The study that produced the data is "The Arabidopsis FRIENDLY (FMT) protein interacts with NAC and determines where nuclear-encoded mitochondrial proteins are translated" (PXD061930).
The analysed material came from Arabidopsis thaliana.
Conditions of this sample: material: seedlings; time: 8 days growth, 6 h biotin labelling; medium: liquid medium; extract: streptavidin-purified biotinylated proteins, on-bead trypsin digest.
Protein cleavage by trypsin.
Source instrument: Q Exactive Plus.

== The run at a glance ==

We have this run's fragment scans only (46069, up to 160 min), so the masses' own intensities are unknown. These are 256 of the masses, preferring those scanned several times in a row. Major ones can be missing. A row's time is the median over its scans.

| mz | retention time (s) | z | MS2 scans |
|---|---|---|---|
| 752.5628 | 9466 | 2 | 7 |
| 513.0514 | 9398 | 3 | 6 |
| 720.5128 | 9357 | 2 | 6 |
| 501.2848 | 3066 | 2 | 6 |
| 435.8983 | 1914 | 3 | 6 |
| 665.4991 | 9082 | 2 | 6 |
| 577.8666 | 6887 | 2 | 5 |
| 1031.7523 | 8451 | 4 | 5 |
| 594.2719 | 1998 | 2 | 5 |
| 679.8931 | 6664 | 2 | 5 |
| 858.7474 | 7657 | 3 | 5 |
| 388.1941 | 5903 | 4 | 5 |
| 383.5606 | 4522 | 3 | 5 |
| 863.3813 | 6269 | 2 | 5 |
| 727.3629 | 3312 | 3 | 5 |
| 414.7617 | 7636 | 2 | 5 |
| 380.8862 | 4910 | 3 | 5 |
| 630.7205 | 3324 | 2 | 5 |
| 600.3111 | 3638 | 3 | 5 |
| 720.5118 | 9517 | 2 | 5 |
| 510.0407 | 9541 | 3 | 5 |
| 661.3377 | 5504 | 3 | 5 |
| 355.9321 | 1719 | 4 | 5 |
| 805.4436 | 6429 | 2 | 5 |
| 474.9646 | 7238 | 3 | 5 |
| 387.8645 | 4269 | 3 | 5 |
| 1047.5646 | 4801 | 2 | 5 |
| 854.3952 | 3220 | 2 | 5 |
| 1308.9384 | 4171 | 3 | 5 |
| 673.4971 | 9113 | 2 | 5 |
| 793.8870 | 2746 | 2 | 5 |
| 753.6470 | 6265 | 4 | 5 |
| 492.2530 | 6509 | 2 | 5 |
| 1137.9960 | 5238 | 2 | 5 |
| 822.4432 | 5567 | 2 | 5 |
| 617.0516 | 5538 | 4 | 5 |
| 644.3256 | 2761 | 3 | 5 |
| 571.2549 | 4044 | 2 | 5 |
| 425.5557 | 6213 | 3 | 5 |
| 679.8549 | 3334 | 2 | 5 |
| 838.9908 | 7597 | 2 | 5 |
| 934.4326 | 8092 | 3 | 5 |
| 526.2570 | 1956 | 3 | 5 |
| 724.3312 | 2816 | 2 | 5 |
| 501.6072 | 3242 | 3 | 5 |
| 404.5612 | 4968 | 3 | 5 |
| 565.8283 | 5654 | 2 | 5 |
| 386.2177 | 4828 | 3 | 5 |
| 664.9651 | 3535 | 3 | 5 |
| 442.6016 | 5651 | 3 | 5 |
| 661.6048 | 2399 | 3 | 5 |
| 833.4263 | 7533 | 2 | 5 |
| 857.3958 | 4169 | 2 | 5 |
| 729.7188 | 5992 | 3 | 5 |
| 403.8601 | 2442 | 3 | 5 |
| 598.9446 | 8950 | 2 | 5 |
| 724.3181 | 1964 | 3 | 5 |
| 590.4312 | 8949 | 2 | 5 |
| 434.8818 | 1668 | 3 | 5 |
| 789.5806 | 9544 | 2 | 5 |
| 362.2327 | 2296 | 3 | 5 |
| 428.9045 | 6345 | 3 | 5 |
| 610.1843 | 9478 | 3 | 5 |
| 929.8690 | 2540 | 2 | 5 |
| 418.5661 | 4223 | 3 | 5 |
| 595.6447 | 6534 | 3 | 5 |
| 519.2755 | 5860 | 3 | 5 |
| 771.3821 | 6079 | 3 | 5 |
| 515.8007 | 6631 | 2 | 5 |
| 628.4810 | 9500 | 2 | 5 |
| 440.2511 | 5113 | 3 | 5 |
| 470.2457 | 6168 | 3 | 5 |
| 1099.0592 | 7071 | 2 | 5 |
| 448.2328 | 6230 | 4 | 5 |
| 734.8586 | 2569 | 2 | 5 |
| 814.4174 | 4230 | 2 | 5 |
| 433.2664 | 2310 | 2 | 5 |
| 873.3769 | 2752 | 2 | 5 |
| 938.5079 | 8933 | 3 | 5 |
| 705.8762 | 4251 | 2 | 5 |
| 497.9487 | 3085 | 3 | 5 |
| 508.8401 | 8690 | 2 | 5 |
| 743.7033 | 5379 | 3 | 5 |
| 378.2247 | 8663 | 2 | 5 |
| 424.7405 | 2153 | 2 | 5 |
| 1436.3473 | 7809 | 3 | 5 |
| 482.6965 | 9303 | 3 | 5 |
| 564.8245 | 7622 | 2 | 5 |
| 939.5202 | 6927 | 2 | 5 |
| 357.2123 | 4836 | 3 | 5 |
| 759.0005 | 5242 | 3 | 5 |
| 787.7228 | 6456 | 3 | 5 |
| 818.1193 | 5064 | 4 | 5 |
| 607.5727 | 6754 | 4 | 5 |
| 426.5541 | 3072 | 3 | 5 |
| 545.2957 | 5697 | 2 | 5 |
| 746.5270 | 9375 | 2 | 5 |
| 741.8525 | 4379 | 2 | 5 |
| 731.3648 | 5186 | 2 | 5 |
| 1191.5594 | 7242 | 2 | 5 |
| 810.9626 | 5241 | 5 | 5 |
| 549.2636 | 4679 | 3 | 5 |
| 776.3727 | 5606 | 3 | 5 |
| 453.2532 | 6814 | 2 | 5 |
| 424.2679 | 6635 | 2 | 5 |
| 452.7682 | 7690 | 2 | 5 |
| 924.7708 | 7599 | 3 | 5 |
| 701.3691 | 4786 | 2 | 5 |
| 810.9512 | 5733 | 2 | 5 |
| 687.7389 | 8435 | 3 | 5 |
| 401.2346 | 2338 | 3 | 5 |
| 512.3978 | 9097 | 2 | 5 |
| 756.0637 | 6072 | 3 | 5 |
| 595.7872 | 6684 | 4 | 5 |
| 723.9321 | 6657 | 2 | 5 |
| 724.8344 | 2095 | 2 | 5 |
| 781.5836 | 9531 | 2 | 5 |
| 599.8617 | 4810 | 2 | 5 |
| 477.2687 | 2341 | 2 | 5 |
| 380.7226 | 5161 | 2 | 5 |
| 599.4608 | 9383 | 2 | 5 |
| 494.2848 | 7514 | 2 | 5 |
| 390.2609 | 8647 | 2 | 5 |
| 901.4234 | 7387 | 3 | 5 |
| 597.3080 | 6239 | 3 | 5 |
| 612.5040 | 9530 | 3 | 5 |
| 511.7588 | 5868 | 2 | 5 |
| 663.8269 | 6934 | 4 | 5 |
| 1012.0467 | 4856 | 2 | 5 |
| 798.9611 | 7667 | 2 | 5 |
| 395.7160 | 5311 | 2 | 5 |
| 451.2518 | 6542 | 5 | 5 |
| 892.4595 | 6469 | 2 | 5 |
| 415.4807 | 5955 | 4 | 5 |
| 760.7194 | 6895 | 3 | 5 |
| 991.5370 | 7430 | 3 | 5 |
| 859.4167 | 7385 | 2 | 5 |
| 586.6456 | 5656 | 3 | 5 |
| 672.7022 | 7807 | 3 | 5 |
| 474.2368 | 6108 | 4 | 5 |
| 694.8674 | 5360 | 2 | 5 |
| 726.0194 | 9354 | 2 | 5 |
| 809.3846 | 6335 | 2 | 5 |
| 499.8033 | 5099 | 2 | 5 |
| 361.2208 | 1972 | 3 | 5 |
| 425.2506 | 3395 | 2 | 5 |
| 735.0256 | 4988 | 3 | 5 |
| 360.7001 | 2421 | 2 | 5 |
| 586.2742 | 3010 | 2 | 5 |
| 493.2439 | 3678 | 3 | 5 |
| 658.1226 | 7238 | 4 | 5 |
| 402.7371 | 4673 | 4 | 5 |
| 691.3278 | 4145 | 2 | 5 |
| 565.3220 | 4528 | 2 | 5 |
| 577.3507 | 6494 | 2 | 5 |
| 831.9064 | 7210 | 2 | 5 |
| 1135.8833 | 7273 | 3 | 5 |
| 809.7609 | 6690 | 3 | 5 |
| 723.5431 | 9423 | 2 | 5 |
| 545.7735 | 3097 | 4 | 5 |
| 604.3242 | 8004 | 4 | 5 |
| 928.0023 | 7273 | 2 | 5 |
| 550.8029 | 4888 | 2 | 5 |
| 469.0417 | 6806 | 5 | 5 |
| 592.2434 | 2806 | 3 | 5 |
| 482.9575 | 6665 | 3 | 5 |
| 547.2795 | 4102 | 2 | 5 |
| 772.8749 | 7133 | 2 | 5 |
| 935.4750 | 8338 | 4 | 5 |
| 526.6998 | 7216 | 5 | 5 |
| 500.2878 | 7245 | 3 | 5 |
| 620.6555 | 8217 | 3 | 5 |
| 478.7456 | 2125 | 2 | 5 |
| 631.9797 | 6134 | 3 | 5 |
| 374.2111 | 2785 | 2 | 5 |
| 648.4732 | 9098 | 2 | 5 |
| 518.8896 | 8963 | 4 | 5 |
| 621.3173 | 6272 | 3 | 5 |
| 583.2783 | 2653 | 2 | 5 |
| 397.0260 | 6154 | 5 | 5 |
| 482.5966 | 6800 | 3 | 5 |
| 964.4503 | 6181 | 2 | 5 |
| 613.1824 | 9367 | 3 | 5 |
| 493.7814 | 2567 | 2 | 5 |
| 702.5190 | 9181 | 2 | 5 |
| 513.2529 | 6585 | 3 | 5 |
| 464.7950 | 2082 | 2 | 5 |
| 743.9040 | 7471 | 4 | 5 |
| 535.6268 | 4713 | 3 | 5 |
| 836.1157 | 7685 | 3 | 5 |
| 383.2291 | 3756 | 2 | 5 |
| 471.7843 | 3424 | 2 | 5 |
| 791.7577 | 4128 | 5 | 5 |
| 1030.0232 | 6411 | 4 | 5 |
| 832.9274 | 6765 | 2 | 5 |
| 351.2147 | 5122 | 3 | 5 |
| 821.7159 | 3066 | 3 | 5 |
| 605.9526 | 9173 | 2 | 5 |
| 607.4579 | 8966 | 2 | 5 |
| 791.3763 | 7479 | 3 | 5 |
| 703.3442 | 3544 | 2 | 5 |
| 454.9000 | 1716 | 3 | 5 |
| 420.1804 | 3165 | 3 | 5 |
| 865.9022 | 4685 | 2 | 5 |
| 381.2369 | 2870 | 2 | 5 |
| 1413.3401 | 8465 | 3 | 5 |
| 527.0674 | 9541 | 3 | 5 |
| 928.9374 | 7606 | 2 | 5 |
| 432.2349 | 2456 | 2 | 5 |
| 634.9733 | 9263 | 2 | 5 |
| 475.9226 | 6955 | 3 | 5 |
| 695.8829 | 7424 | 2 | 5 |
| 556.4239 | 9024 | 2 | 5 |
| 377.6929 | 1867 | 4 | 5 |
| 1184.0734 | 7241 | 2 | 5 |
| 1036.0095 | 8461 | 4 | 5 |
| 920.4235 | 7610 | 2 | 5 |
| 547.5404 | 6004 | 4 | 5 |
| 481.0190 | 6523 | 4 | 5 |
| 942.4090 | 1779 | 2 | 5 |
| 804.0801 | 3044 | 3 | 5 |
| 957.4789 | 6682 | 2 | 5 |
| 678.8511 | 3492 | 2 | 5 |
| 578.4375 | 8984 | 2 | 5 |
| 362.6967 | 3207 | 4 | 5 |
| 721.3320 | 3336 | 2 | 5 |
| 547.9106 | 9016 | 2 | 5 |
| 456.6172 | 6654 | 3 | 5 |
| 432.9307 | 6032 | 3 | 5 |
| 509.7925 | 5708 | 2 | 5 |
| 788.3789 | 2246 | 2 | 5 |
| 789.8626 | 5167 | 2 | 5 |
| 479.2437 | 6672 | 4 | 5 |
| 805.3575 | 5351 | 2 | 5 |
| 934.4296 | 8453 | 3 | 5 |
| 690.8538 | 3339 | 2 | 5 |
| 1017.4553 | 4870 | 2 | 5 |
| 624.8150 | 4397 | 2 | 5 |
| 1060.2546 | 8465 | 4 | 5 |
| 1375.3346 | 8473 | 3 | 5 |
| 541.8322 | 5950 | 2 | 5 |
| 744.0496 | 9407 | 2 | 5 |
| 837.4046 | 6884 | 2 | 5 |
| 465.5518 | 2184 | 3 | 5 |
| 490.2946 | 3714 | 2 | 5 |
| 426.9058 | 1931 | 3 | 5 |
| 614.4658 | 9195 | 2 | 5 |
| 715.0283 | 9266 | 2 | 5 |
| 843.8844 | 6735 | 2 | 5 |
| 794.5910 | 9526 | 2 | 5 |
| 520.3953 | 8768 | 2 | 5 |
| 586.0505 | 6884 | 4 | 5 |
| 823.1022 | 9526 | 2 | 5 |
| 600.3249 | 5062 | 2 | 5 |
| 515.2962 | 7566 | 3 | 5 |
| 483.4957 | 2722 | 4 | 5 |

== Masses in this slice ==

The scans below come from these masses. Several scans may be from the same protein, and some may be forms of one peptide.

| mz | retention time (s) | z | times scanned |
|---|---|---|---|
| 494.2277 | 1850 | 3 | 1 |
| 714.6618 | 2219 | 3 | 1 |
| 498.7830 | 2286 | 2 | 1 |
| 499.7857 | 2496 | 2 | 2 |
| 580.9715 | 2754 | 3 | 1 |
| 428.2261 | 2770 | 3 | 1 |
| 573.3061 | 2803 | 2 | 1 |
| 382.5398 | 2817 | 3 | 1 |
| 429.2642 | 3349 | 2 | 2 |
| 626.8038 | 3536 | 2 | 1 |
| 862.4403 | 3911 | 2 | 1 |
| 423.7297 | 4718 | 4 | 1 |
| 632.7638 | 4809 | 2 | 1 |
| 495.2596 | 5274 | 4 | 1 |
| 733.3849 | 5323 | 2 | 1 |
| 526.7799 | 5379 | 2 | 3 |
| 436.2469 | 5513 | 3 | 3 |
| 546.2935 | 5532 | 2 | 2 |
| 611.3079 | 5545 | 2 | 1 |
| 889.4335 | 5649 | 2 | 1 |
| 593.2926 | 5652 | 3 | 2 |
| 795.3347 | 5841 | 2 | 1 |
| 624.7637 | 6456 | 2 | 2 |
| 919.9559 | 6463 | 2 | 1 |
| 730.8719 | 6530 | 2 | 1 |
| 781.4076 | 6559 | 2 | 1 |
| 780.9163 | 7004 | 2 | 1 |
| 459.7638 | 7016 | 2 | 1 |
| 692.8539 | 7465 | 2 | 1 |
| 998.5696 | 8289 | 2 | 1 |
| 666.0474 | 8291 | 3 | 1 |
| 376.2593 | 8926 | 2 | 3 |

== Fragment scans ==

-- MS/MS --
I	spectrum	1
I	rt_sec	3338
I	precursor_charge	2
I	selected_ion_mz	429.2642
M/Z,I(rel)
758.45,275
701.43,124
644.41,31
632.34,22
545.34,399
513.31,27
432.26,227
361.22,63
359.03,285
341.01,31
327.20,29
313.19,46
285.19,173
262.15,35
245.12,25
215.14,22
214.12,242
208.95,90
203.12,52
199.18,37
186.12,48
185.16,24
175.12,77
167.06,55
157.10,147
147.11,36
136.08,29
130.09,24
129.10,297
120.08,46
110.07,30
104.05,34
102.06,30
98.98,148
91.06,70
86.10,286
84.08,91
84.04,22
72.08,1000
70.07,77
Fragment assignments: 175.12 y1, 262.15 y2, 361.22 y3, 432.26 y4, 545.34 y5, 644.41 y6, 701.43 y7, 758.45 y8, 157.10 b2, 214.12 b3, 313.19 b4, 245.12 y2-NH3, 129.10 a2, 186.12 a3, 285.19 a4, 327.20 GGVL internal, 72.08 Imm-V, 86.10 Imm-L/I
Candidate: VGGVLAVSR
Match probability: 99%

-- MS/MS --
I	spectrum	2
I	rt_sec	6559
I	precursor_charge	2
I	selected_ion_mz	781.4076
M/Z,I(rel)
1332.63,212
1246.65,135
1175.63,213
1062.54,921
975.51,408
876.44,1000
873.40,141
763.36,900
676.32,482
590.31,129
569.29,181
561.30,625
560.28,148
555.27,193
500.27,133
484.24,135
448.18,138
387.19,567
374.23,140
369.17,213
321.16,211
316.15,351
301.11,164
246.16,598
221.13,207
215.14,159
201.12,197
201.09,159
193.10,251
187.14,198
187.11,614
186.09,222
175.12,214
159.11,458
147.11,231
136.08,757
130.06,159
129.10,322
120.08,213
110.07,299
Fragment assignments: 175.12 y1, 246.16 y2, 561.30 y5, 676.32 y6, 763.36 y7, 876.44 y8, 975.51 y9, 1062.54 y10, 1175.63 y11, 187.11 b2, 316.15 b3, 387.19 b4, 500.27 b5, 369.17 b4-H2O, 159.11 a2, 201.09 EA internal, 201.12 LS internal
Candidate: SVEALSVLSN[Deamidated]SIDAR
Match probability: 99%

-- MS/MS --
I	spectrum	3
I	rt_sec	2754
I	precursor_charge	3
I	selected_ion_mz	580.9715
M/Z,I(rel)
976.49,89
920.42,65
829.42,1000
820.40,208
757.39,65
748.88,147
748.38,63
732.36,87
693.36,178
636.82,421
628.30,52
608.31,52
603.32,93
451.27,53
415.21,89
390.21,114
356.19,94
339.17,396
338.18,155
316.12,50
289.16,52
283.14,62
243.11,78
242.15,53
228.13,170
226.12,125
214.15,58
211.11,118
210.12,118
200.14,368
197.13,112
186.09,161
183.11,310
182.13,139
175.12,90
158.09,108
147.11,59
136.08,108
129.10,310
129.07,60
Fragment assignments: 175.12 y1, 289.16 y2, 390.21 y3, 603.32 y5, 732.36 y6, 829.42 y7, 415.21 y7++, 608.31 y11++, 636.82 y12++, 693.36 y13++, 757.39 y14++, 228.13 b2, 356.19 b3, 158.09 y1-NH3, 628.30 y12-NH3++, 748.38 y14-H2O++, 748.88 y14-NH3++, 210.12 b2-H2O, 211.11 b2-NH3, 338.18 b3-H2O, 339.17 b3-NH3, 451.27 b4-H2O, 200.14 a2, 214.15 QI-CO internal, 242.15 QI internal, 316.12 GSGN internal
Candidate: QVQIGSGNKPENVTNR
Match probability: 99%

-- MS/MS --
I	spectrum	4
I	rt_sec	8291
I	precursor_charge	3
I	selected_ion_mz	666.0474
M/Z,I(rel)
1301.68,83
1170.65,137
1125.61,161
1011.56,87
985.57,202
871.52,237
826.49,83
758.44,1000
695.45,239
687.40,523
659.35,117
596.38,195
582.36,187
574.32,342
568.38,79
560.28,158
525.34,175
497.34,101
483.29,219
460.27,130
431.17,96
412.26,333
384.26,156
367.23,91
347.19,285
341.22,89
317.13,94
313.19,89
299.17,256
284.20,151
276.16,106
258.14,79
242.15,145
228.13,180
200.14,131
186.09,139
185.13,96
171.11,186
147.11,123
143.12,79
Fragment assignments: 147.11 y1, 276.16 y2, 347.19 y3, 460.27 y4, 574.32 y5, 687.40 y6, 758.44 y7, 871.52 y8, 985.57 y9, 1170.65 y11, 1301.68 y12, 171.11 b2, 284.20 b3, 412.26 b5, 525.34 b6, 596.38 b7, 695.45 b8, 826.49 b9, 1011.56 b11, 1125.61 b12, 258.14 y2-H2O, 143.12 a2, 384.26 a5, 497.34 a6, 568.38 a7, 185.13 LA internal, 186.09 GQ internal, 200.14 NL-CO internal, 228.13 NL internal, 242.15 GLA internal, 299.17 NLA internal, 313.19 AGLA internal, 317.13 MGQ internal, 341.22 LNI internal, 431.17 MGQN internal
Candidate: IGLAGLAVMGQNLALNIAEK
Match probability: 99%

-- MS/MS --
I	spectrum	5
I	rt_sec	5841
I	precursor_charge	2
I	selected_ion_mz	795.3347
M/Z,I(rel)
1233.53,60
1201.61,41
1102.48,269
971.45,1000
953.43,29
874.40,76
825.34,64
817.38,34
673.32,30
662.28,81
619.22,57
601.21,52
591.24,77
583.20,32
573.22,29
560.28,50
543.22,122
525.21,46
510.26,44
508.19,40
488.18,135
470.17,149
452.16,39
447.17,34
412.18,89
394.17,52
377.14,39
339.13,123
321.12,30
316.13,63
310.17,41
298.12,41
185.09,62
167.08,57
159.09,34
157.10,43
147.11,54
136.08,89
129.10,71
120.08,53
Fragment assignments: 147.11 y1, 310.17 y2, 510.26 y4, 673.32 y5, 817.38 y7, 874.40 y8, 971.45 y9, 1102.48 y10, 1233.53 y11, 488.18 b5, 619.22 b6, 129.10 y1-H2O, 953.43 y9-H2O, 339.13 b4-H2O, 470.17 b5-H2O, 601.21 b6-H2O, 157.10 PS-CO internal, 167.08 PS-H2O internal, 185.09 PS internal, 298.12 PSM-H2O internal, 316.13 PSM internal, 447.17 PSMM internal, 591.24 PGGSYE internal, 136.08 Imm-Y
Candidate: N[Deamidated]GPSMMPGGSYEAYK
Match probability: 98%

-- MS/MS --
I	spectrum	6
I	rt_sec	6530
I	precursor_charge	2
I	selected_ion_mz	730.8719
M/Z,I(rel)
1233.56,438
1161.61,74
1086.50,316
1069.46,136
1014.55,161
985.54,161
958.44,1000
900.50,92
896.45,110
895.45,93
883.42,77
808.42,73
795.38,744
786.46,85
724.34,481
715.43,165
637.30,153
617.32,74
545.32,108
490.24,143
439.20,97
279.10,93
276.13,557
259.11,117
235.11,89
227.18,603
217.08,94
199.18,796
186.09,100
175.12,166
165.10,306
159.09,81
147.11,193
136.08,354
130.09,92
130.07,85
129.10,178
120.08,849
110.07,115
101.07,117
Fragment assignments: 175.12 y1, 545.32 y4, 715.43 y6, 786.46 y7, 900.50 y8, 1014.55 y9, 1161.61 y10, 186.09 b2, 120.08 Imm-F, 159.09 Imm-W
Candidate: ANNFNNAGIALWR
Match probability: 98%
Probably mixed in: LIFQYASFNNSR [z=2] - 227.18 b2, 490.24 y4, 637.30 y5, 724.34 y6, 795.38 y7, 958.44 y8, 1086.50 y9, 1233.56 y10

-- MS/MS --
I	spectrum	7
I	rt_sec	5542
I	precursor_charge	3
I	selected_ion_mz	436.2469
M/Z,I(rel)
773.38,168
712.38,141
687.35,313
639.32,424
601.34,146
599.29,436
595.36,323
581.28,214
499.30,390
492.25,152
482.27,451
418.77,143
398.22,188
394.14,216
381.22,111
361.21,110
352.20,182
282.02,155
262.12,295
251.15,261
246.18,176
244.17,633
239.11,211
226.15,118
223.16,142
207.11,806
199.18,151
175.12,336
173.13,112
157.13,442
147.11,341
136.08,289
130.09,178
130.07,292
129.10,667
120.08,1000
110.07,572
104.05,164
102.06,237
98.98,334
Fragment assignments: 147.11 y1, 244.17 y2, 381.22 y3, 482.27 y4, 595.36 y5, 251.15 b2, 398.22 b3, 599.29 b5, 712.38 b6, 129.10 y1-H2O, 130.09 y1-NH3, 226.15 y2-H2O, 581.28 b5-H2O, 223.16 a2, 239.11 TH internal, 352.20 ITH internal, 110.07 Imm-H, 120.08 Imm-F
Candidate: HLFSNLITHPK
Match probability: 99%

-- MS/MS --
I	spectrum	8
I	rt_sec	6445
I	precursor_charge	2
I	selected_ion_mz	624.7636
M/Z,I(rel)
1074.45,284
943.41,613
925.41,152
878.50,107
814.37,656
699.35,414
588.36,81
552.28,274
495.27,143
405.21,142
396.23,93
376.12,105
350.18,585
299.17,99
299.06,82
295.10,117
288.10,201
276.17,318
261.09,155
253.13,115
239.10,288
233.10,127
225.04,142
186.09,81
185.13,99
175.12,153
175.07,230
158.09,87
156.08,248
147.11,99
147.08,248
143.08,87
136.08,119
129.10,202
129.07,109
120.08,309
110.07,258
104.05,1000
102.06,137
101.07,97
Fragment assignments: 175.12 y1, 276.17 y2, 405.21 y3, 552.28 y4, 699.35 y5, 814.37 y6, 943.41 y7, 1074.45 y8, 175.07 b2, 158.09 y1-NH3, 925.41 y7-H2O, 288.10 b3-H2O, 147.08 a2, 233.10 ME-CO internal, 261.09 ME internal, 376.12 MED internal, 102.06 Imm-E, 104.05 Imm-M, 120.08 Imm-F
Candidate: SSMEDFFETR
Match probability: 99%

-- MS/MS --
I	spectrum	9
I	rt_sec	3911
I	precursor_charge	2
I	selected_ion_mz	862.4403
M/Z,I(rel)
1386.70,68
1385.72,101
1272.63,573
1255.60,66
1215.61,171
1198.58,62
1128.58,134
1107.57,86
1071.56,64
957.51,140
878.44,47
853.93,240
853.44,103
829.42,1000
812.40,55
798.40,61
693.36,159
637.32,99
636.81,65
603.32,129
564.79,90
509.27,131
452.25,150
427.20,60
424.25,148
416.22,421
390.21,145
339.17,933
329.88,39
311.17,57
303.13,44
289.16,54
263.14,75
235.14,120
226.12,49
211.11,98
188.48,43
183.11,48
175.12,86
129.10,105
Compared with scan 3, this peptide measures about 17.03 Da lighter. The peaks in common include that scan's y1, y2, y3, y5, y7, y12++ and y13++. Shifted by that mass: scan 3's b2 to 211.11, b3 to 339.17.
Fragment assignments: 175.12 y1, 289.16 y2, 390.21 y3, 603.32 y5, 829.42 y7, 957.51 y8, 1071.56 y9, 1128.58 y10, 564.79 y10++, 1215.61 y11, 1272.63 y12, 636.81 y12++, 1385.72 y13, 693.36 y13++, 211.11 b2, 339.17 b3, 452.25 b4, 509.27 b5, 812.40 y7-NH3, 1198.58 y11-NH3, 1255.60 y12-NH3, 878.44 b9-NH3, 183.11 a2, 311.17 a3, 424.25 a4, 853.44 parent-H2O++, 853.93 parent-NH3++, 637.32 y12++ isotope
Candidate: [Gln->pyro-Glu]-QVQIGSGNKPENVTNR
Match probability: 99%

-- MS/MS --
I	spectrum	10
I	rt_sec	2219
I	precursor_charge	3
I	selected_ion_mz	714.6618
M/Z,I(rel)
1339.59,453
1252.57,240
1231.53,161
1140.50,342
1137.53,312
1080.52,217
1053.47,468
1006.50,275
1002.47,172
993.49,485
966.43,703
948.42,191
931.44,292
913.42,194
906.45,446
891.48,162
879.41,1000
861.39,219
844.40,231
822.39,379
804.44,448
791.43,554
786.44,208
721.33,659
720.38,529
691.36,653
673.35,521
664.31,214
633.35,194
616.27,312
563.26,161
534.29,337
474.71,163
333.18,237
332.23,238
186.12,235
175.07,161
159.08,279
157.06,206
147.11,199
Fragment assignments: 147.11 y1, 333.18 y3, 563.26 y5, 664.31 y6, 721.33 y7, 822.39 y8, 879.41 y9, 966.43 y10, 1053.47 y11, 1140.50 y12, 844.40 b8, 931.44 b9, 1002.47 b10, 861.39 y9-H2O, 948.42 y10-H2O, 474.71 y10-H2O++, 913.42 b9-H2O, 157.06 SS-H2O internal, 159.08 SA internal, 175.07 SS internal, 186.12 GK internal
Candidate: LGKEESAESASSSGTGTTEGEK
Match probability: 99%

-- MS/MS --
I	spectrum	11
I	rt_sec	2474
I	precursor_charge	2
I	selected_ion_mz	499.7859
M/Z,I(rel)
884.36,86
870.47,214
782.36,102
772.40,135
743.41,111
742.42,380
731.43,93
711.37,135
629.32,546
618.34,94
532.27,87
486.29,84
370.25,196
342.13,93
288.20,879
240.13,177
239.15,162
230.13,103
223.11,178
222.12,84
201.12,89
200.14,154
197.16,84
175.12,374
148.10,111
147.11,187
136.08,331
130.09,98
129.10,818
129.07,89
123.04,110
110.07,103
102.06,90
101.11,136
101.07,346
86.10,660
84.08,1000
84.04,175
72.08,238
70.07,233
Fragment assignments: 175.12 y1, 288.20 y2, 532.27 y4, 629.32 y5, 742.42 y6, 870.47 y7, 370.25 b3, 711.37 b6, 239.15 b2-H2O, 240.13 b2-NH3, 101.11 a1, 342.13 PED internal, 70.07 Imm-P, 84.04 Imm-E-H2O, 84.08 Imm-K-NH3, 86.10 Imm-L/I, 101.07 Imm-Q, 102.06 Imm-E
Candidate: KQLPEDIR
Match probability: 99%

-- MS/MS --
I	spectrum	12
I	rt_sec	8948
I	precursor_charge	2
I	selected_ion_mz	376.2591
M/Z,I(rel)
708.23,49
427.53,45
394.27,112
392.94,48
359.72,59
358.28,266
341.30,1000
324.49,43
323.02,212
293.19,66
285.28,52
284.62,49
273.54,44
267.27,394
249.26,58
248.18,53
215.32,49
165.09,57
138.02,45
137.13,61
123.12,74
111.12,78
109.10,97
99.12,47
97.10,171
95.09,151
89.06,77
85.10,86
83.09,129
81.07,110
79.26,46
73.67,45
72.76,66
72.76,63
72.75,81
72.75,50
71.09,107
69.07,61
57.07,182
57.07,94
Fragment assignments: no ion series assigned
Candidate: not identified

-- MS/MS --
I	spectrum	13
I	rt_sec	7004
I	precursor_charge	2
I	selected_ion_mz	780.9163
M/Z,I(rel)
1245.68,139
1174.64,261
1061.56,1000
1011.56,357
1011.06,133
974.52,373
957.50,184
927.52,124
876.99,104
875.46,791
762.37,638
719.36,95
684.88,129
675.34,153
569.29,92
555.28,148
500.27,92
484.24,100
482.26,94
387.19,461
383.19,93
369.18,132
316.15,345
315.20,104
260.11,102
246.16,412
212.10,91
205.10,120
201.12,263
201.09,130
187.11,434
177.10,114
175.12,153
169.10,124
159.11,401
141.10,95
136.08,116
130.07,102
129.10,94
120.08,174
Relative to scan 2, this peptide measures about 0.98 Da lighter. Recurring here: scan 2's b2, b3, b4, b5, y1 and y2. Shifted by that mass: scan 2's y6 to 675.34, y7 to 762.37, y8 to 875.46, y9 to 974.52, y10 to 1061.56.
Fragment assignments: 175.12 y1, 246.16 y2, 675.34 y6, 762.37 y7, 875.46 y8, 974.52 y9, 1061.56 y10, 1174.64 y11, 1245.68 y12, 187.11 b2, 316.15 b3, 387.19 b4, 500.27 b5, 957.50 y9-NH3, 169.10 b2-H2O, 369.18 b4-H2O, 482.26 b5-H2O, 569.29 b6-H2O, 159.11 a2, 201.09 EA internal, 201.12 LS internal
Candidate: SVEALSVLSNSIDAR
Match probability: 99%

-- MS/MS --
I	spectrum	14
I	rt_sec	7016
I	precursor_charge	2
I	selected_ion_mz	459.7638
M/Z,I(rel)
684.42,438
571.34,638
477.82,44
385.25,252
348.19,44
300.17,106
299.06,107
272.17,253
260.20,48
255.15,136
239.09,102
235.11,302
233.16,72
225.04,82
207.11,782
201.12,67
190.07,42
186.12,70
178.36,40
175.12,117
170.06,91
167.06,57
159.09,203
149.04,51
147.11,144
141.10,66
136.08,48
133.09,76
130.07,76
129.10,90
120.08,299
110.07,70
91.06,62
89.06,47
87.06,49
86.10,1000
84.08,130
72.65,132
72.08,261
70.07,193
Fragment assignments: 175.12 y1, 272.17 y2, 385.25 y3, 571.34 y4, 684.42 y5, 235.11 b2, 348.19 b3, 255.15 y2-NH3, 207.11 a2, 300.17 IW internal, 70.07 Imm-P, 86.10 Imm-L/I, 120.08 Imm-F, 159.09 Imm-W
Candidate: SFIWLPR
Match probability: 98%

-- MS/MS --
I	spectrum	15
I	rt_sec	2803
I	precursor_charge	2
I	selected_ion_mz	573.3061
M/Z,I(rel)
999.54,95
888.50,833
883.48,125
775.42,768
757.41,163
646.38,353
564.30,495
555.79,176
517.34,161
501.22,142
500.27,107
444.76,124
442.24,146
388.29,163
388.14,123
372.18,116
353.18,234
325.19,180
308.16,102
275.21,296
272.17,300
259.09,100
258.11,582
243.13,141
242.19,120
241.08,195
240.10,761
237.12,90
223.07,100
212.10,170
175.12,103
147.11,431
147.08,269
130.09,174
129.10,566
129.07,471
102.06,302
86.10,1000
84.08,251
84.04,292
Fragment assignments: 147.11 y1, 275.21 y2, 388.29 y3, 517.34 y4, 646.38 y5, 775.42 y6, 888.50 y7, 444.76 y7++, 258.11 b2, 129.10 y1-H2O, 130.09 y1-NH3, 757.41 y6-H2O, 999.54 y8-NH3, 500.27 y8-NH3++, 240.10 b2-H2O, 241.08 b2-NH3, 353.18 b3-H2O, 102.06 a1, 564.30 parent-H2O++, 242.19 LK internal, 243.13 IE internal, 372.18 IEE internal, 388.14 EEE internal, 501.22 IEEE internal, 84.04 Imm-E-H2O, 84.08 Imm-K-NH3, 86.10 Imm-L/I
Candidate: EQIEEELKK
Match probability: 99%

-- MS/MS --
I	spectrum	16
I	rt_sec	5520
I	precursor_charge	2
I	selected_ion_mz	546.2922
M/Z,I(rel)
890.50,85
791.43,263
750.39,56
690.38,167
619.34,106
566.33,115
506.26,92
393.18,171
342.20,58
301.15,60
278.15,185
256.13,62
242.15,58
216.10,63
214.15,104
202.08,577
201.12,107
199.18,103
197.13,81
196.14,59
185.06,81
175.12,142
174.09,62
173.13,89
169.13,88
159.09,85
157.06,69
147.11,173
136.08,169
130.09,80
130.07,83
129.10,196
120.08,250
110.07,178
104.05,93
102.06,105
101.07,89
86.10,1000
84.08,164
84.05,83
Fragment assignments: 147.11 y1, 278.15 y2, 393.18 y3, 506.26 y4, 619.34 y5, 690.38 y6, 791.43 y7, 890.50 y8, 202.08 b2, 301.15 b3, 129.10 y1-H2O, 130.09 y1-NH3, 185.06 b2-NH3, 174.09 a2, 173.13 VT-CO internal, 201.12 VT internal, 342.20 LID internal, 84.08 Imm-K-NH3, 86.10 Imm-L/I, 104.05 Imm-M
Candidate: SNVTALIDMK
Match probability: 99%

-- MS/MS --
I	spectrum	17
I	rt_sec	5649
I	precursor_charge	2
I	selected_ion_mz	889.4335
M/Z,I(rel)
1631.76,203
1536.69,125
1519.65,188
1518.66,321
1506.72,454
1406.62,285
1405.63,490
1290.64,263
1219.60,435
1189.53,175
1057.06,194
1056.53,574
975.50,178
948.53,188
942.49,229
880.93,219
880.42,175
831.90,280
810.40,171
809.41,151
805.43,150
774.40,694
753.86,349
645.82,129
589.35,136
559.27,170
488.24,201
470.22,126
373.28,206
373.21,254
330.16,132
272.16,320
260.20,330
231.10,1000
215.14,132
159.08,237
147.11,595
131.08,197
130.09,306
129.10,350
Fragment assignments: 147.11 y1, 260.20 y2, 373.28 y3, 589.35 y5, 805.43 y7, 942.49 y8, 1056.53 y9, 1219.60 y10, 1290.64 y11, 645.82 y11++, 1405.63 y12, 1506.72 y13, 753.86 y13++, 810.40 y14++, 159.08 b2, 272.16 b3, 373.21 b4, 488.24 b5, 559.27 b6, 1189.53 b11, 1518.66 b14, 1631.76 b15, 129.10 y1-H2O, 130.09 y1-NH3, 470.22 b5-H2O, 131.08 a2, 880.42 parent-H2O++, 880.93 parent-NH3++, 215.14 IT internal, 330.16 ITD internal
Candidate: SAITDAYNHTDSELLK
Match probability: 99%

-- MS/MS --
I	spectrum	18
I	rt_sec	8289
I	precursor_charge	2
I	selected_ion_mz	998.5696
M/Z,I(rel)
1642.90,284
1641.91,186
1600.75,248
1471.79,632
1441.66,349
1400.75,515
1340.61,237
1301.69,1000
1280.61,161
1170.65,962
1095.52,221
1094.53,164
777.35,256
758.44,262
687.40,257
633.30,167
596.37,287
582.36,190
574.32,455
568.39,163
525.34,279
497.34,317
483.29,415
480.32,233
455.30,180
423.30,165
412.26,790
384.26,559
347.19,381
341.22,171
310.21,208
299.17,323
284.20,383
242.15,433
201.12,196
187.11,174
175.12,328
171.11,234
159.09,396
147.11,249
The same neutral mass as scan 4, at another charge and at about the same time. Shared peaks include scan 4's b7, y1, y3, y5, y6, y7, y11 and y12.
Fragment assignments: 147.11 y1, 347.19 y3, 574.32 y5, 687.40 y6, 758.44 y7, 1170.65 y11, 1301.69 y12, 1400.75 y13, 1471.79 y14, 1641.91 y16, 171.11 b2, 284.20 b3, 412.26 b5, 525.34 b6, 596.37 b7, 384.26 a5, 497.34 a6, 568.39 a7, 242.15 GLA internal, 299.17 NLA internal, 341.22 LNI internal
Candidate: IGLAGLAVMGQNLALNIAEK
Match probability: 99%

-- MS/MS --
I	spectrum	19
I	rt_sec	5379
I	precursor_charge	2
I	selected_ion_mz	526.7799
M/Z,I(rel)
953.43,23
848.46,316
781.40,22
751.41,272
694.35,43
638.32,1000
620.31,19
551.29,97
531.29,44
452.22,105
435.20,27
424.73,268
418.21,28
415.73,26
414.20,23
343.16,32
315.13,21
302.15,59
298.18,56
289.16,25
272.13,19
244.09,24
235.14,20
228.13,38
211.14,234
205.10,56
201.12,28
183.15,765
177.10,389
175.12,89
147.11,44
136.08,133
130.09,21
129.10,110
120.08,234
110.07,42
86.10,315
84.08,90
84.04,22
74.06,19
Fragment assignments: 175.12 y1, 289.16 y2, 452.22 y3, 551.29 y4, 638.32 y5, 751.41 y6, 848.46 y7, 424.73 y7++, 205.10 b2, 302.15 b3, 435.20 y3-NH3, 620.31 y5-H2O, 415.73 y7-H2O++, 177.10 a2, 183.15 PI-CO internal, 201.12 IS internal, 211.14 PI internal, 298.18 PIS internal, 86.10 Imm-L/I, 120.08 Imm-F, 136.08 Imm-Y
Candidate: GFPISVYNR
Match probability: 99%

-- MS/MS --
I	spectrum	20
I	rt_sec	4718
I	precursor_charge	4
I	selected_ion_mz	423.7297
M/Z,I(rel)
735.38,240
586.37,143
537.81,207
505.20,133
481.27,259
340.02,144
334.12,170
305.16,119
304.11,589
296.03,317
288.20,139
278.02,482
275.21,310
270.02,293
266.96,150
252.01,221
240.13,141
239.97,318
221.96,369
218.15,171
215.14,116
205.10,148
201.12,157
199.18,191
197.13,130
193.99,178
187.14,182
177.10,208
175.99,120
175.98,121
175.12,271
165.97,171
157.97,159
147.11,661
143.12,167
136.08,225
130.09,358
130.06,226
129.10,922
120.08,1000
Fragment assignments: 147.11 y1, 275.21 y2, 481.27 y8++, 537.81 y9++, 505.20 b6, 129.10 y1-H2O, 130.09 y1-NH3, 120.08 Imm-F
Candidate: AGGFGDILTDQKVDKK
Match probability: 90%

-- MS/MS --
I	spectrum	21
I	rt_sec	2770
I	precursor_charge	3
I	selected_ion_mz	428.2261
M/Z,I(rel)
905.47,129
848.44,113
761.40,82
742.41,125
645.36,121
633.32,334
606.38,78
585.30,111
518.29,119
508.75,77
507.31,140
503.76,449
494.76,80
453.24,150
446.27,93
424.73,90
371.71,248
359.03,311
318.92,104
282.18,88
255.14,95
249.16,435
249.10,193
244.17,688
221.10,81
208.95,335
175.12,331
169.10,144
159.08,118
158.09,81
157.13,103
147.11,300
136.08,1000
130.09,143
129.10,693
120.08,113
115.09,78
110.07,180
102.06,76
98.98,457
Fragment assignments: 175.12 y1, 518.29 y4, 633.32 y5, 761.40 y6, 848.44 y7, 424.73 y7++, 905.47 y8, 453.24 y8++, 503.76 y9++, 585.30 y10++, 158.09 y1-NH3, 494.76 y9-H2O++, 249.16 a2, 159.08 TG internal, 102.06 Imm-E, 136.08 Imm-Y
Candidate: LYTGSKDETLR
Match probability: 99%

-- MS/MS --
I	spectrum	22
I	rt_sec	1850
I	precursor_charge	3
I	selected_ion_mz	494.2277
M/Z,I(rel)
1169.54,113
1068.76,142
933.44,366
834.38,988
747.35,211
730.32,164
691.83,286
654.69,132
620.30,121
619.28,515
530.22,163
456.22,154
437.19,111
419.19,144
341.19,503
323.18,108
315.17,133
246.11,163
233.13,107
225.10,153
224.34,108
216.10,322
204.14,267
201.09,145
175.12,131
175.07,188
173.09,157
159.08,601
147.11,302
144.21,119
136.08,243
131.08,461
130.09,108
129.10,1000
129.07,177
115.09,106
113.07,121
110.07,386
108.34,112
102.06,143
Fragment assignments: 147.11 y1, 204.14 y2, 341.19 y3, 456.22 y4, 619.28 y5, 747.35 y6, 834.38 y7, 933.44 y8, 159.08 b2, 246.11 b3, 129.10 y1-H2O, 130.09 y1-NH3, 323.18 y3-H2O, 730.32 y6-NH3, 530.22 b6-H2O, 131.08 a2, 175.07 SS internal, 216.10 SQ internal, 315.17 SQV internal, 110.07 Imm-H, 136.08 Imm-Y
Candidate: TGSSSQVSQYDHGK
Match probability: 99%

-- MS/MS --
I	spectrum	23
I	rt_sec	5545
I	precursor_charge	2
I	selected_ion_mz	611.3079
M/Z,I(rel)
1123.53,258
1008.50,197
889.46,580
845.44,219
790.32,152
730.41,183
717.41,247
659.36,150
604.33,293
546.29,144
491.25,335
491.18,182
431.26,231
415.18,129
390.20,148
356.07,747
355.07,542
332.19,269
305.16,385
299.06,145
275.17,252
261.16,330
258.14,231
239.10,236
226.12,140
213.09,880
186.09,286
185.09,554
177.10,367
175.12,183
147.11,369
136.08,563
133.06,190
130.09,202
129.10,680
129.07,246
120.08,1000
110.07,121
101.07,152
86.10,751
Fragment assignments: 147.11 y1, 275.17 y2, 390.20 y3, 491.25 y4, 604.33 y5, 717.41 y6, 889.46 y8, 129.07 b2, 186.09 b3, 129.10 y1-H2O, 130.09 y1-NH3, 258.14 y2-NH3, 101.07 a2, 86.10 Imm-L/I, 120.08 Imm-F
Candidate: AGGFGDILTDQK
Match probability: 99%

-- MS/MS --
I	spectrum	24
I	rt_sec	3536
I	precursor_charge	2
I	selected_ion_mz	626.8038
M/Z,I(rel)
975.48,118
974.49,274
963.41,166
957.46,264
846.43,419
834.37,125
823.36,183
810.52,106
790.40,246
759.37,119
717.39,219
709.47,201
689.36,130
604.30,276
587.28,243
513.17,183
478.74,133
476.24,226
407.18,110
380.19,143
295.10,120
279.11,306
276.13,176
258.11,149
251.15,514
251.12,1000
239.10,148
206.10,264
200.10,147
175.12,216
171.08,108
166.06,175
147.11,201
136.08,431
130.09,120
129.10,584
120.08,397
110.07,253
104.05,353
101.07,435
Fragment assignments: 147.11 y1, 476.24 y4, 604.30 y5, 717.39 y6, 846.43 y7, 974.49 y8, 279.11 b2, 407.18 b3, 129.10 y1-H2O, 130.09 y1-NH3, 587.28 y5-NH3, 957.46 y8-NH3, 478.74 y8-H2O++, 251.12 a2, 258.11 QE internal, 276.13 FQ internal, 101.07 Imm-Q, 104.05 Imm-M, 120.08 Imm-F
Candidate: MFQEIQNTNK
Match probability: 99%

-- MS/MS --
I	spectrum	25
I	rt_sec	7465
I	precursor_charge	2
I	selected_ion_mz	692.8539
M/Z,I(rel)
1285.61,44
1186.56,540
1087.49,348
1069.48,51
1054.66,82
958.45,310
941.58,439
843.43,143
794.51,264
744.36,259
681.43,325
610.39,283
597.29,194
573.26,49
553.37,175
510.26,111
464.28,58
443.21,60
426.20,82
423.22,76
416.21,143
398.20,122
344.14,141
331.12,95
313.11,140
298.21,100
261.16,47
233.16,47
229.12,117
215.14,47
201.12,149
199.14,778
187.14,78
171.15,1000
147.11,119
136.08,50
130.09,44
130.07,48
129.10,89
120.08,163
Fragment assignments: 147.11 y1, 423.22 y3, 510.26 y4, 597.29 y5, 744.36 y6, 843.43 y7, 958.45 y8, 1087.49 y9, 1186.56 y10, 199.14 b2, 298.21 b3, 129.10 y1-H2O, 130.09 y1-NH3, 1069.48 y9-H2O, 171.15 a2, 201.12 VE-CO internal, 229.12 VE internal, 344.14 VED internal, 443.21 VVED internal, 120.08 Imm-F
Candidate: VVVEDVFSSFEK
Match probability: 99%

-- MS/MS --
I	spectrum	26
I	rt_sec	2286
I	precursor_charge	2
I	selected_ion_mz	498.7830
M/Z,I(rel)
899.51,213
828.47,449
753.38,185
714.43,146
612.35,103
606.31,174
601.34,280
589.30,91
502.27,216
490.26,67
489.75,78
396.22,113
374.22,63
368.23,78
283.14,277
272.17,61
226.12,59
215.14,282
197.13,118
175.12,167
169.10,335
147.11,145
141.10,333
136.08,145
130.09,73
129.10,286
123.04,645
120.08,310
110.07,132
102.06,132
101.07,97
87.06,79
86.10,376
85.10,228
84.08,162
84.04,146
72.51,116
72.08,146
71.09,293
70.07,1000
Fragment assignments: 175.12 y1, 374.22 y3, 502.27 y4, 601.34 y5, 714.43 y6, 828.47 y7, 899.51 y8, 169.10 b2, 283.14 b3, 396.22 b4, 141.10 a2, 368.23 a4, 70.07 Imm-P, 72.08 Imm-V, 84.04 Imm-Q-NH3, 86.10 Imm-L/I, 87.06 Imm-N, 101.07 Imm-Q
Candidate: PANLVQAQR
Match probability: 99%

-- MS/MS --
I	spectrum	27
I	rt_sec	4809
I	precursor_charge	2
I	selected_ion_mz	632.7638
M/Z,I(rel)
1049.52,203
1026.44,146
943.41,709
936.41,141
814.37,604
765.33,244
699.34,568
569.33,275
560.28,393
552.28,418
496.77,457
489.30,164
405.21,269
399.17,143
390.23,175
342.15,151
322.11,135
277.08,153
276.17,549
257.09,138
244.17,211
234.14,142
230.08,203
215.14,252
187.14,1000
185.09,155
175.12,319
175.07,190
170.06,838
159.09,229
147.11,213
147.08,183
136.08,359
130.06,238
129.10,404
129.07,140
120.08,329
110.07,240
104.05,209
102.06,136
Against scan 8, the neutral mass is about 16.00 Da heavier. The peaks in common include that scan's b2, y1, y2, y3, y4, y5, y6 and y7.
Fragment assignments: 175.12 y1, 276.17 y2, 405.21 y3, 552.28 y4, 699.34 y5, 814.37 y6, 943.41 y7, 175.07 b2, 322.11 b3, 399.17 y6-NH3++, 147.08 a2, 102.06 Imm-E, 104.05 Imm-M, 120.08 Imm-F
Candidate: SSM[Oxidation]EDFFETR
Match probability: 99%

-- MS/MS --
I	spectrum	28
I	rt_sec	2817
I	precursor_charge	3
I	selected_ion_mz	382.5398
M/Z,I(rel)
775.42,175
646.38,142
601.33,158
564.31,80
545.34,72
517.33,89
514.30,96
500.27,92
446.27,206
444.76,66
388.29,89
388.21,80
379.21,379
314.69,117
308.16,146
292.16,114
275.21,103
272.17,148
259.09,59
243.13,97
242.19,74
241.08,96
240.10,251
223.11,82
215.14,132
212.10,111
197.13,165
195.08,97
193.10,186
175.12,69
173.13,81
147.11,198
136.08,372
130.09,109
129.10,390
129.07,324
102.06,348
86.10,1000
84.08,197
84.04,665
Same neutral mass as scan 15, in a different charge state and at about the same time. Recurring here: that scan's y1, y2, y3, y4, y5, y6 and y7++.
Fragment assignments: 147.11 y1, 275.21 y2, 388.29 y3, 517.33 y4, 646.38 y5, 775.42 y6, 388.21 y6++, 444.76 y7++, 129.10 y1-H2O, 130.09 y1-NH3, 314.69 y5-H2O++, 379.21 y6-H2O++, 500.27 y8-NH3++, 240.10 b2-H2O, 241.08 b2-NH3, 102.06 a1, 215.14 IE-CO internal, 242.19 LK internal, 243.13 IE internal, 259.09 EE internal, 84.04 Imm-E-H2O, 84.08 Imm-K-NH3, 86.10 Imm-L/I
Candidate: EQIEEELKK
Match probability: 99%

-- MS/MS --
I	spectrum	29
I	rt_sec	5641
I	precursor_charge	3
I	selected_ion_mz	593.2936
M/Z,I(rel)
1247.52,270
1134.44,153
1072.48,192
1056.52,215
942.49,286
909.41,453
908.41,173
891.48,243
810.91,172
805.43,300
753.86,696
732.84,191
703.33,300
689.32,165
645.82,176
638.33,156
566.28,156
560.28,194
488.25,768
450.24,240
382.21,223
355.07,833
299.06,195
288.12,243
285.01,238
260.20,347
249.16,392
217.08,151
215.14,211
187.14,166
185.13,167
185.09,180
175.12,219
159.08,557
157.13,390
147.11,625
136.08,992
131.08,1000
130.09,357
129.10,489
Same neutral mass as scan 17, at another charge and at about the same time. Shared peaks include scan 17's b2, y1, y2, y7, y8, y9, y11++ and y13++.
Fragment assignments: 147.11 y1, 260.20 y2, 187.14 y3++, 805.43 y7, 942.49 y8, 1056.52 y9, 645.82 y11++, 703.33 y12++, 753.86 y13++, 159.08 b2, 129.10 y1-H2O, 130.09 y1-NH3, 131.08 a2, 157.13 AI-CO internal, 185.13 AI internal, 215.14 IT internal, 217.08 TD internal, 288.12 TDA internal, 136.08 Imm-Y
Candidate: SAITDAYNHTDSELLK
Match probability: 99%

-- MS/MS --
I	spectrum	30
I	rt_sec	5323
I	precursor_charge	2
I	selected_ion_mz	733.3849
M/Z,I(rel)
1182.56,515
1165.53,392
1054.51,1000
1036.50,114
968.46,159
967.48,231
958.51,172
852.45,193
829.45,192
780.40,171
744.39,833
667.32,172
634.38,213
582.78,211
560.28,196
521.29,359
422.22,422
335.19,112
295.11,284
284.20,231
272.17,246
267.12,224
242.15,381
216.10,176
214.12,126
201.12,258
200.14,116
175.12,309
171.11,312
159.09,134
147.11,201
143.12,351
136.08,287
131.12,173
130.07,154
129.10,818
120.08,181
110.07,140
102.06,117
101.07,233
Fragment assignments: 147.11 y1, 335.19 y3, 422.22 y4, 521.29 y5, 634.38 y6, 852.45 y8, 967.48 y9, 1054.51 y10, 1182.56 y11, 171.11 b2, 284.20 b3, 129.10 y1-H2O, 1036.50 y10-H2O, 1165.53 y11-NH3, 582.78 y11-H2O++, 143.12 a2, 216.10 QS internal, 242.15 IQ internal, 101.07 Imm-Q
Candidate: GLIQSDSMIVSSTK
Match probability: 99%

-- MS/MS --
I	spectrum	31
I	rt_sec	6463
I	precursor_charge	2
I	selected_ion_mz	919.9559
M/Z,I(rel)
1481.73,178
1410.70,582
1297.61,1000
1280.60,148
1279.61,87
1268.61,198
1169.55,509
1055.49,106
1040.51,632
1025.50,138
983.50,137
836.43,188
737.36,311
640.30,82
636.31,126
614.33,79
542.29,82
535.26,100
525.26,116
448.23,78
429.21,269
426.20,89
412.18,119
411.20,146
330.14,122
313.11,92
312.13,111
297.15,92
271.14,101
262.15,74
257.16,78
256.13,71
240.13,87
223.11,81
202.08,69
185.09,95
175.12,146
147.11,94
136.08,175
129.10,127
Fragment assignments: 175.12 y1, 262.15 y2, 448.23 y3, 535.26 y4, 636.31 y5, 737.36 y6, 836.43 y7, 983.50 y8, 1040.51 y9, 1169.55 y10, 1297.61 y11, 1410.70 y12, 1481.73 y13, 271.14 b3, 429.21 b5, 542.29 b6, 1279.61 y11-H2O, 1280.60 y11-NH3, 640.30 y11-H2O++, 411.20 b5-H2O, 412.18 b5-NH3, 525.26 b6-NH3, 129.10 a2, 202.08 NS internal, 330.14 GNSA internal
Candidate: VGNSAIQEGFVTTSWSR
Match probability: 99%

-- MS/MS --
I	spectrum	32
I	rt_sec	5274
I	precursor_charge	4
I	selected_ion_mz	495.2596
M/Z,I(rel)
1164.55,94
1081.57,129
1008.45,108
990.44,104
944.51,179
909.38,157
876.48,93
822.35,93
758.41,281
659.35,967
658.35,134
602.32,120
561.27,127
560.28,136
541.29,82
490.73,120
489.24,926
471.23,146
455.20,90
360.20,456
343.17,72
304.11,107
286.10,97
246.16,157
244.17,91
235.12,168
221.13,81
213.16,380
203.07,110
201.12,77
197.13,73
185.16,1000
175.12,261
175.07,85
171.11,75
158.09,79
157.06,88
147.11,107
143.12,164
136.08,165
Fragment assignments: 175.12 y1, 246.16 y2, 360.20 y3, 489.24 y4, 602.32 y5, 659.35 y6, 758.41 y7, 944.51 y9, 1081.57 y10, 541.29 y10++, 658.35 y12++, 560.28 y15+++, 213.16 b2, 561.27 b10++, 158.09 y1-NH3, 343.17 y3-NH3, 471.23 y4-H2O, 185.16 a2, 143.12 GI-CO internal, 171.11 GI internal, 175.07 SD-CO internal, 201.12 LS internal, 203.07 SD internal, 235.12 PH internal, 286.10 SDT-H2O internal, 304.11 SDT internal
Candidate: VLSDTFPHHSVVGIENAR
Match probability: 99%

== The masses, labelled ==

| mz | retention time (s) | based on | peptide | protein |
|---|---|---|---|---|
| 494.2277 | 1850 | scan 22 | TGSSSQVSQYDHGK | Ser-Thr protein kinase-like protein (Q9LSH3) |
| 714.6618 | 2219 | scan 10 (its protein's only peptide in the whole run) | LGKEESAESASSSGTGTTEGEK | TIM44-2 (rests on one peptide) |
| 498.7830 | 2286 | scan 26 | PANLVQAQR | PGD2 (or a close relative) |
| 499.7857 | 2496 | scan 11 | KQLPEDIR | AIH |
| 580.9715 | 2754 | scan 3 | QVQIGSGNKPENVTNR | At5g10740 |
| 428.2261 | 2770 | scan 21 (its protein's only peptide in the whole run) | LYTGSKDETLR | ZFWD2 (rests on one peptide) |
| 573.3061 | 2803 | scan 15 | EQIEEELKK | AIH |
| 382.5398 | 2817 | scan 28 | EQIEEELKK | AIH |
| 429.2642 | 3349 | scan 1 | VGGVLAVSR | At5g10740 (or a close relative) |
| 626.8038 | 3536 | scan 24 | MFQEIQNTNK | PXM16 |
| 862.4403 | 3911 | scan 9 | [Gln->pyro-Glu]-QVQIGSGNKPENVTNR | At5g10740 |
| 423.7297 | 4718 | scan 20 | AGGFGDILTDQKVDKK | PGD2 |
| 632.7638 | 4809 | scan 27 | SSM[Oxidation]EDFFETR | At5g10740 (or a close relative) |
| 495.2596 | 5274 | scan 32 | VLSDTFPHHSVVGIENAR | AIH |
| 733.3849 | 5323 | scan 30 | GLIQSDSMIVSSTK | Ser-Thr protein kinase-like protein (Q9LSH3) |
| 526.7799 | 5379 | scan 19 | GFPISVYNR | PGD2 (or a close relative) |
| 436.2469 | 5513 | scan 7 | HLFSNLITHPK | At5g10740 (or a close relative) |
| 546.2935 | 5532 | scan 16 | SNVTALIDMK | PXM16 |
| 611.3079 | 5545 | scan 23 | AGGFGDILTDQK | PGD2 |
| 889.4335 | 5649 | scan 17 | SAITDAYNHTDSELLK | At5g10740 |
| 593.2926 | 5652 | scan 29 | SAITDAYNHTDSELLK | At5g10740 |
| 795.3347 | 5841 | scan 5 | N[Deamidated]GPSMMPGGSYEAYK | PGD2 |
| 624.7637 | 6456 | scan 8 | SSMEDFFETR | At5g10740 (or a close relative) |
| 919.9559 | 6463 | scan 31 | VGNSAIQEGFVTTSWSR | Ser-Thr protein kinase-like protein (Q9LSH3) |
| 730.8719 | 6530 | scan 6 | ANNFNNAGIALWR | PAT1 |
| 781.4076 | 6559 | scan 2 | SVEALSVLSN[Deamidated]SIDAR | AIH |
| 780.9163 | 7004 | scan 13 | SVEALSVLSNSIDAR | AIH |
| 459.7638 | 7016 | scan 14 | SFIWLPR | AIH |
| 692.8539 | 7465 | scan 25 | VVVEDVFSSFEK | Ser-Thr protein kinase-like protein (Q9LSH3) |
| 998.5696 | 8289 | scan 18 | IGLAGLAVMGQNLALNIAEK | PGD2 (or a close relative) |
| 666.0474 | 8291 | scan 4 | IGLAGLAVMGQNLALNIAEK | PGD2 (or a close relative) |
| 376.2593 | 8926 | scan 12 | unknown | - |

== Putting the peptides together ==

- Scans 1, 3, 7, 8, 9, 17, 27 and 29: 5 peptides of Probable protein phosphatase 2C 69 (At5g10740, Q8LAY8). These scans cover residues 44-53, 83-93, 100-115, 189-197 and 316-331 of its 354 residues. 3 of the peptides could also come from a close relative.
- Scans 2, 11, 13, 14, 15, 28 and 32: 5 peptides of Agmatine deiminase (AIH, Q8GWW7). These scans cover residues 74-81, 193-201, 207-213, 253-267 and 338-355 of its 383 residues.
- Scans 4, 5, 18, 19, 20, 23 and 26: 6 peptides of 6-phosphogluconate dehydrogenase, decarboxylating 2 (PGD2, Q9FWA3). These scans cover residues 8-36, 141-155, 311-326 and 448-456 of its 486 residues. 3 of the peptides could also come from a close relative.
- Scans 16 and 24: 2 peptides of Insulin-degrading enzyme-like 1, peroxisomal (PXM16, O22941). These scans cover residues 235-244 and 849-858 of its 970 residues.
- Scans 22, 25, 30 and 31: 4 peptides of Ser-Thr protein kinase-like protein (Q9LSH3). These scans cover residues 306-317, 320-333, 344-360 and 826-839 of its 1266 residues.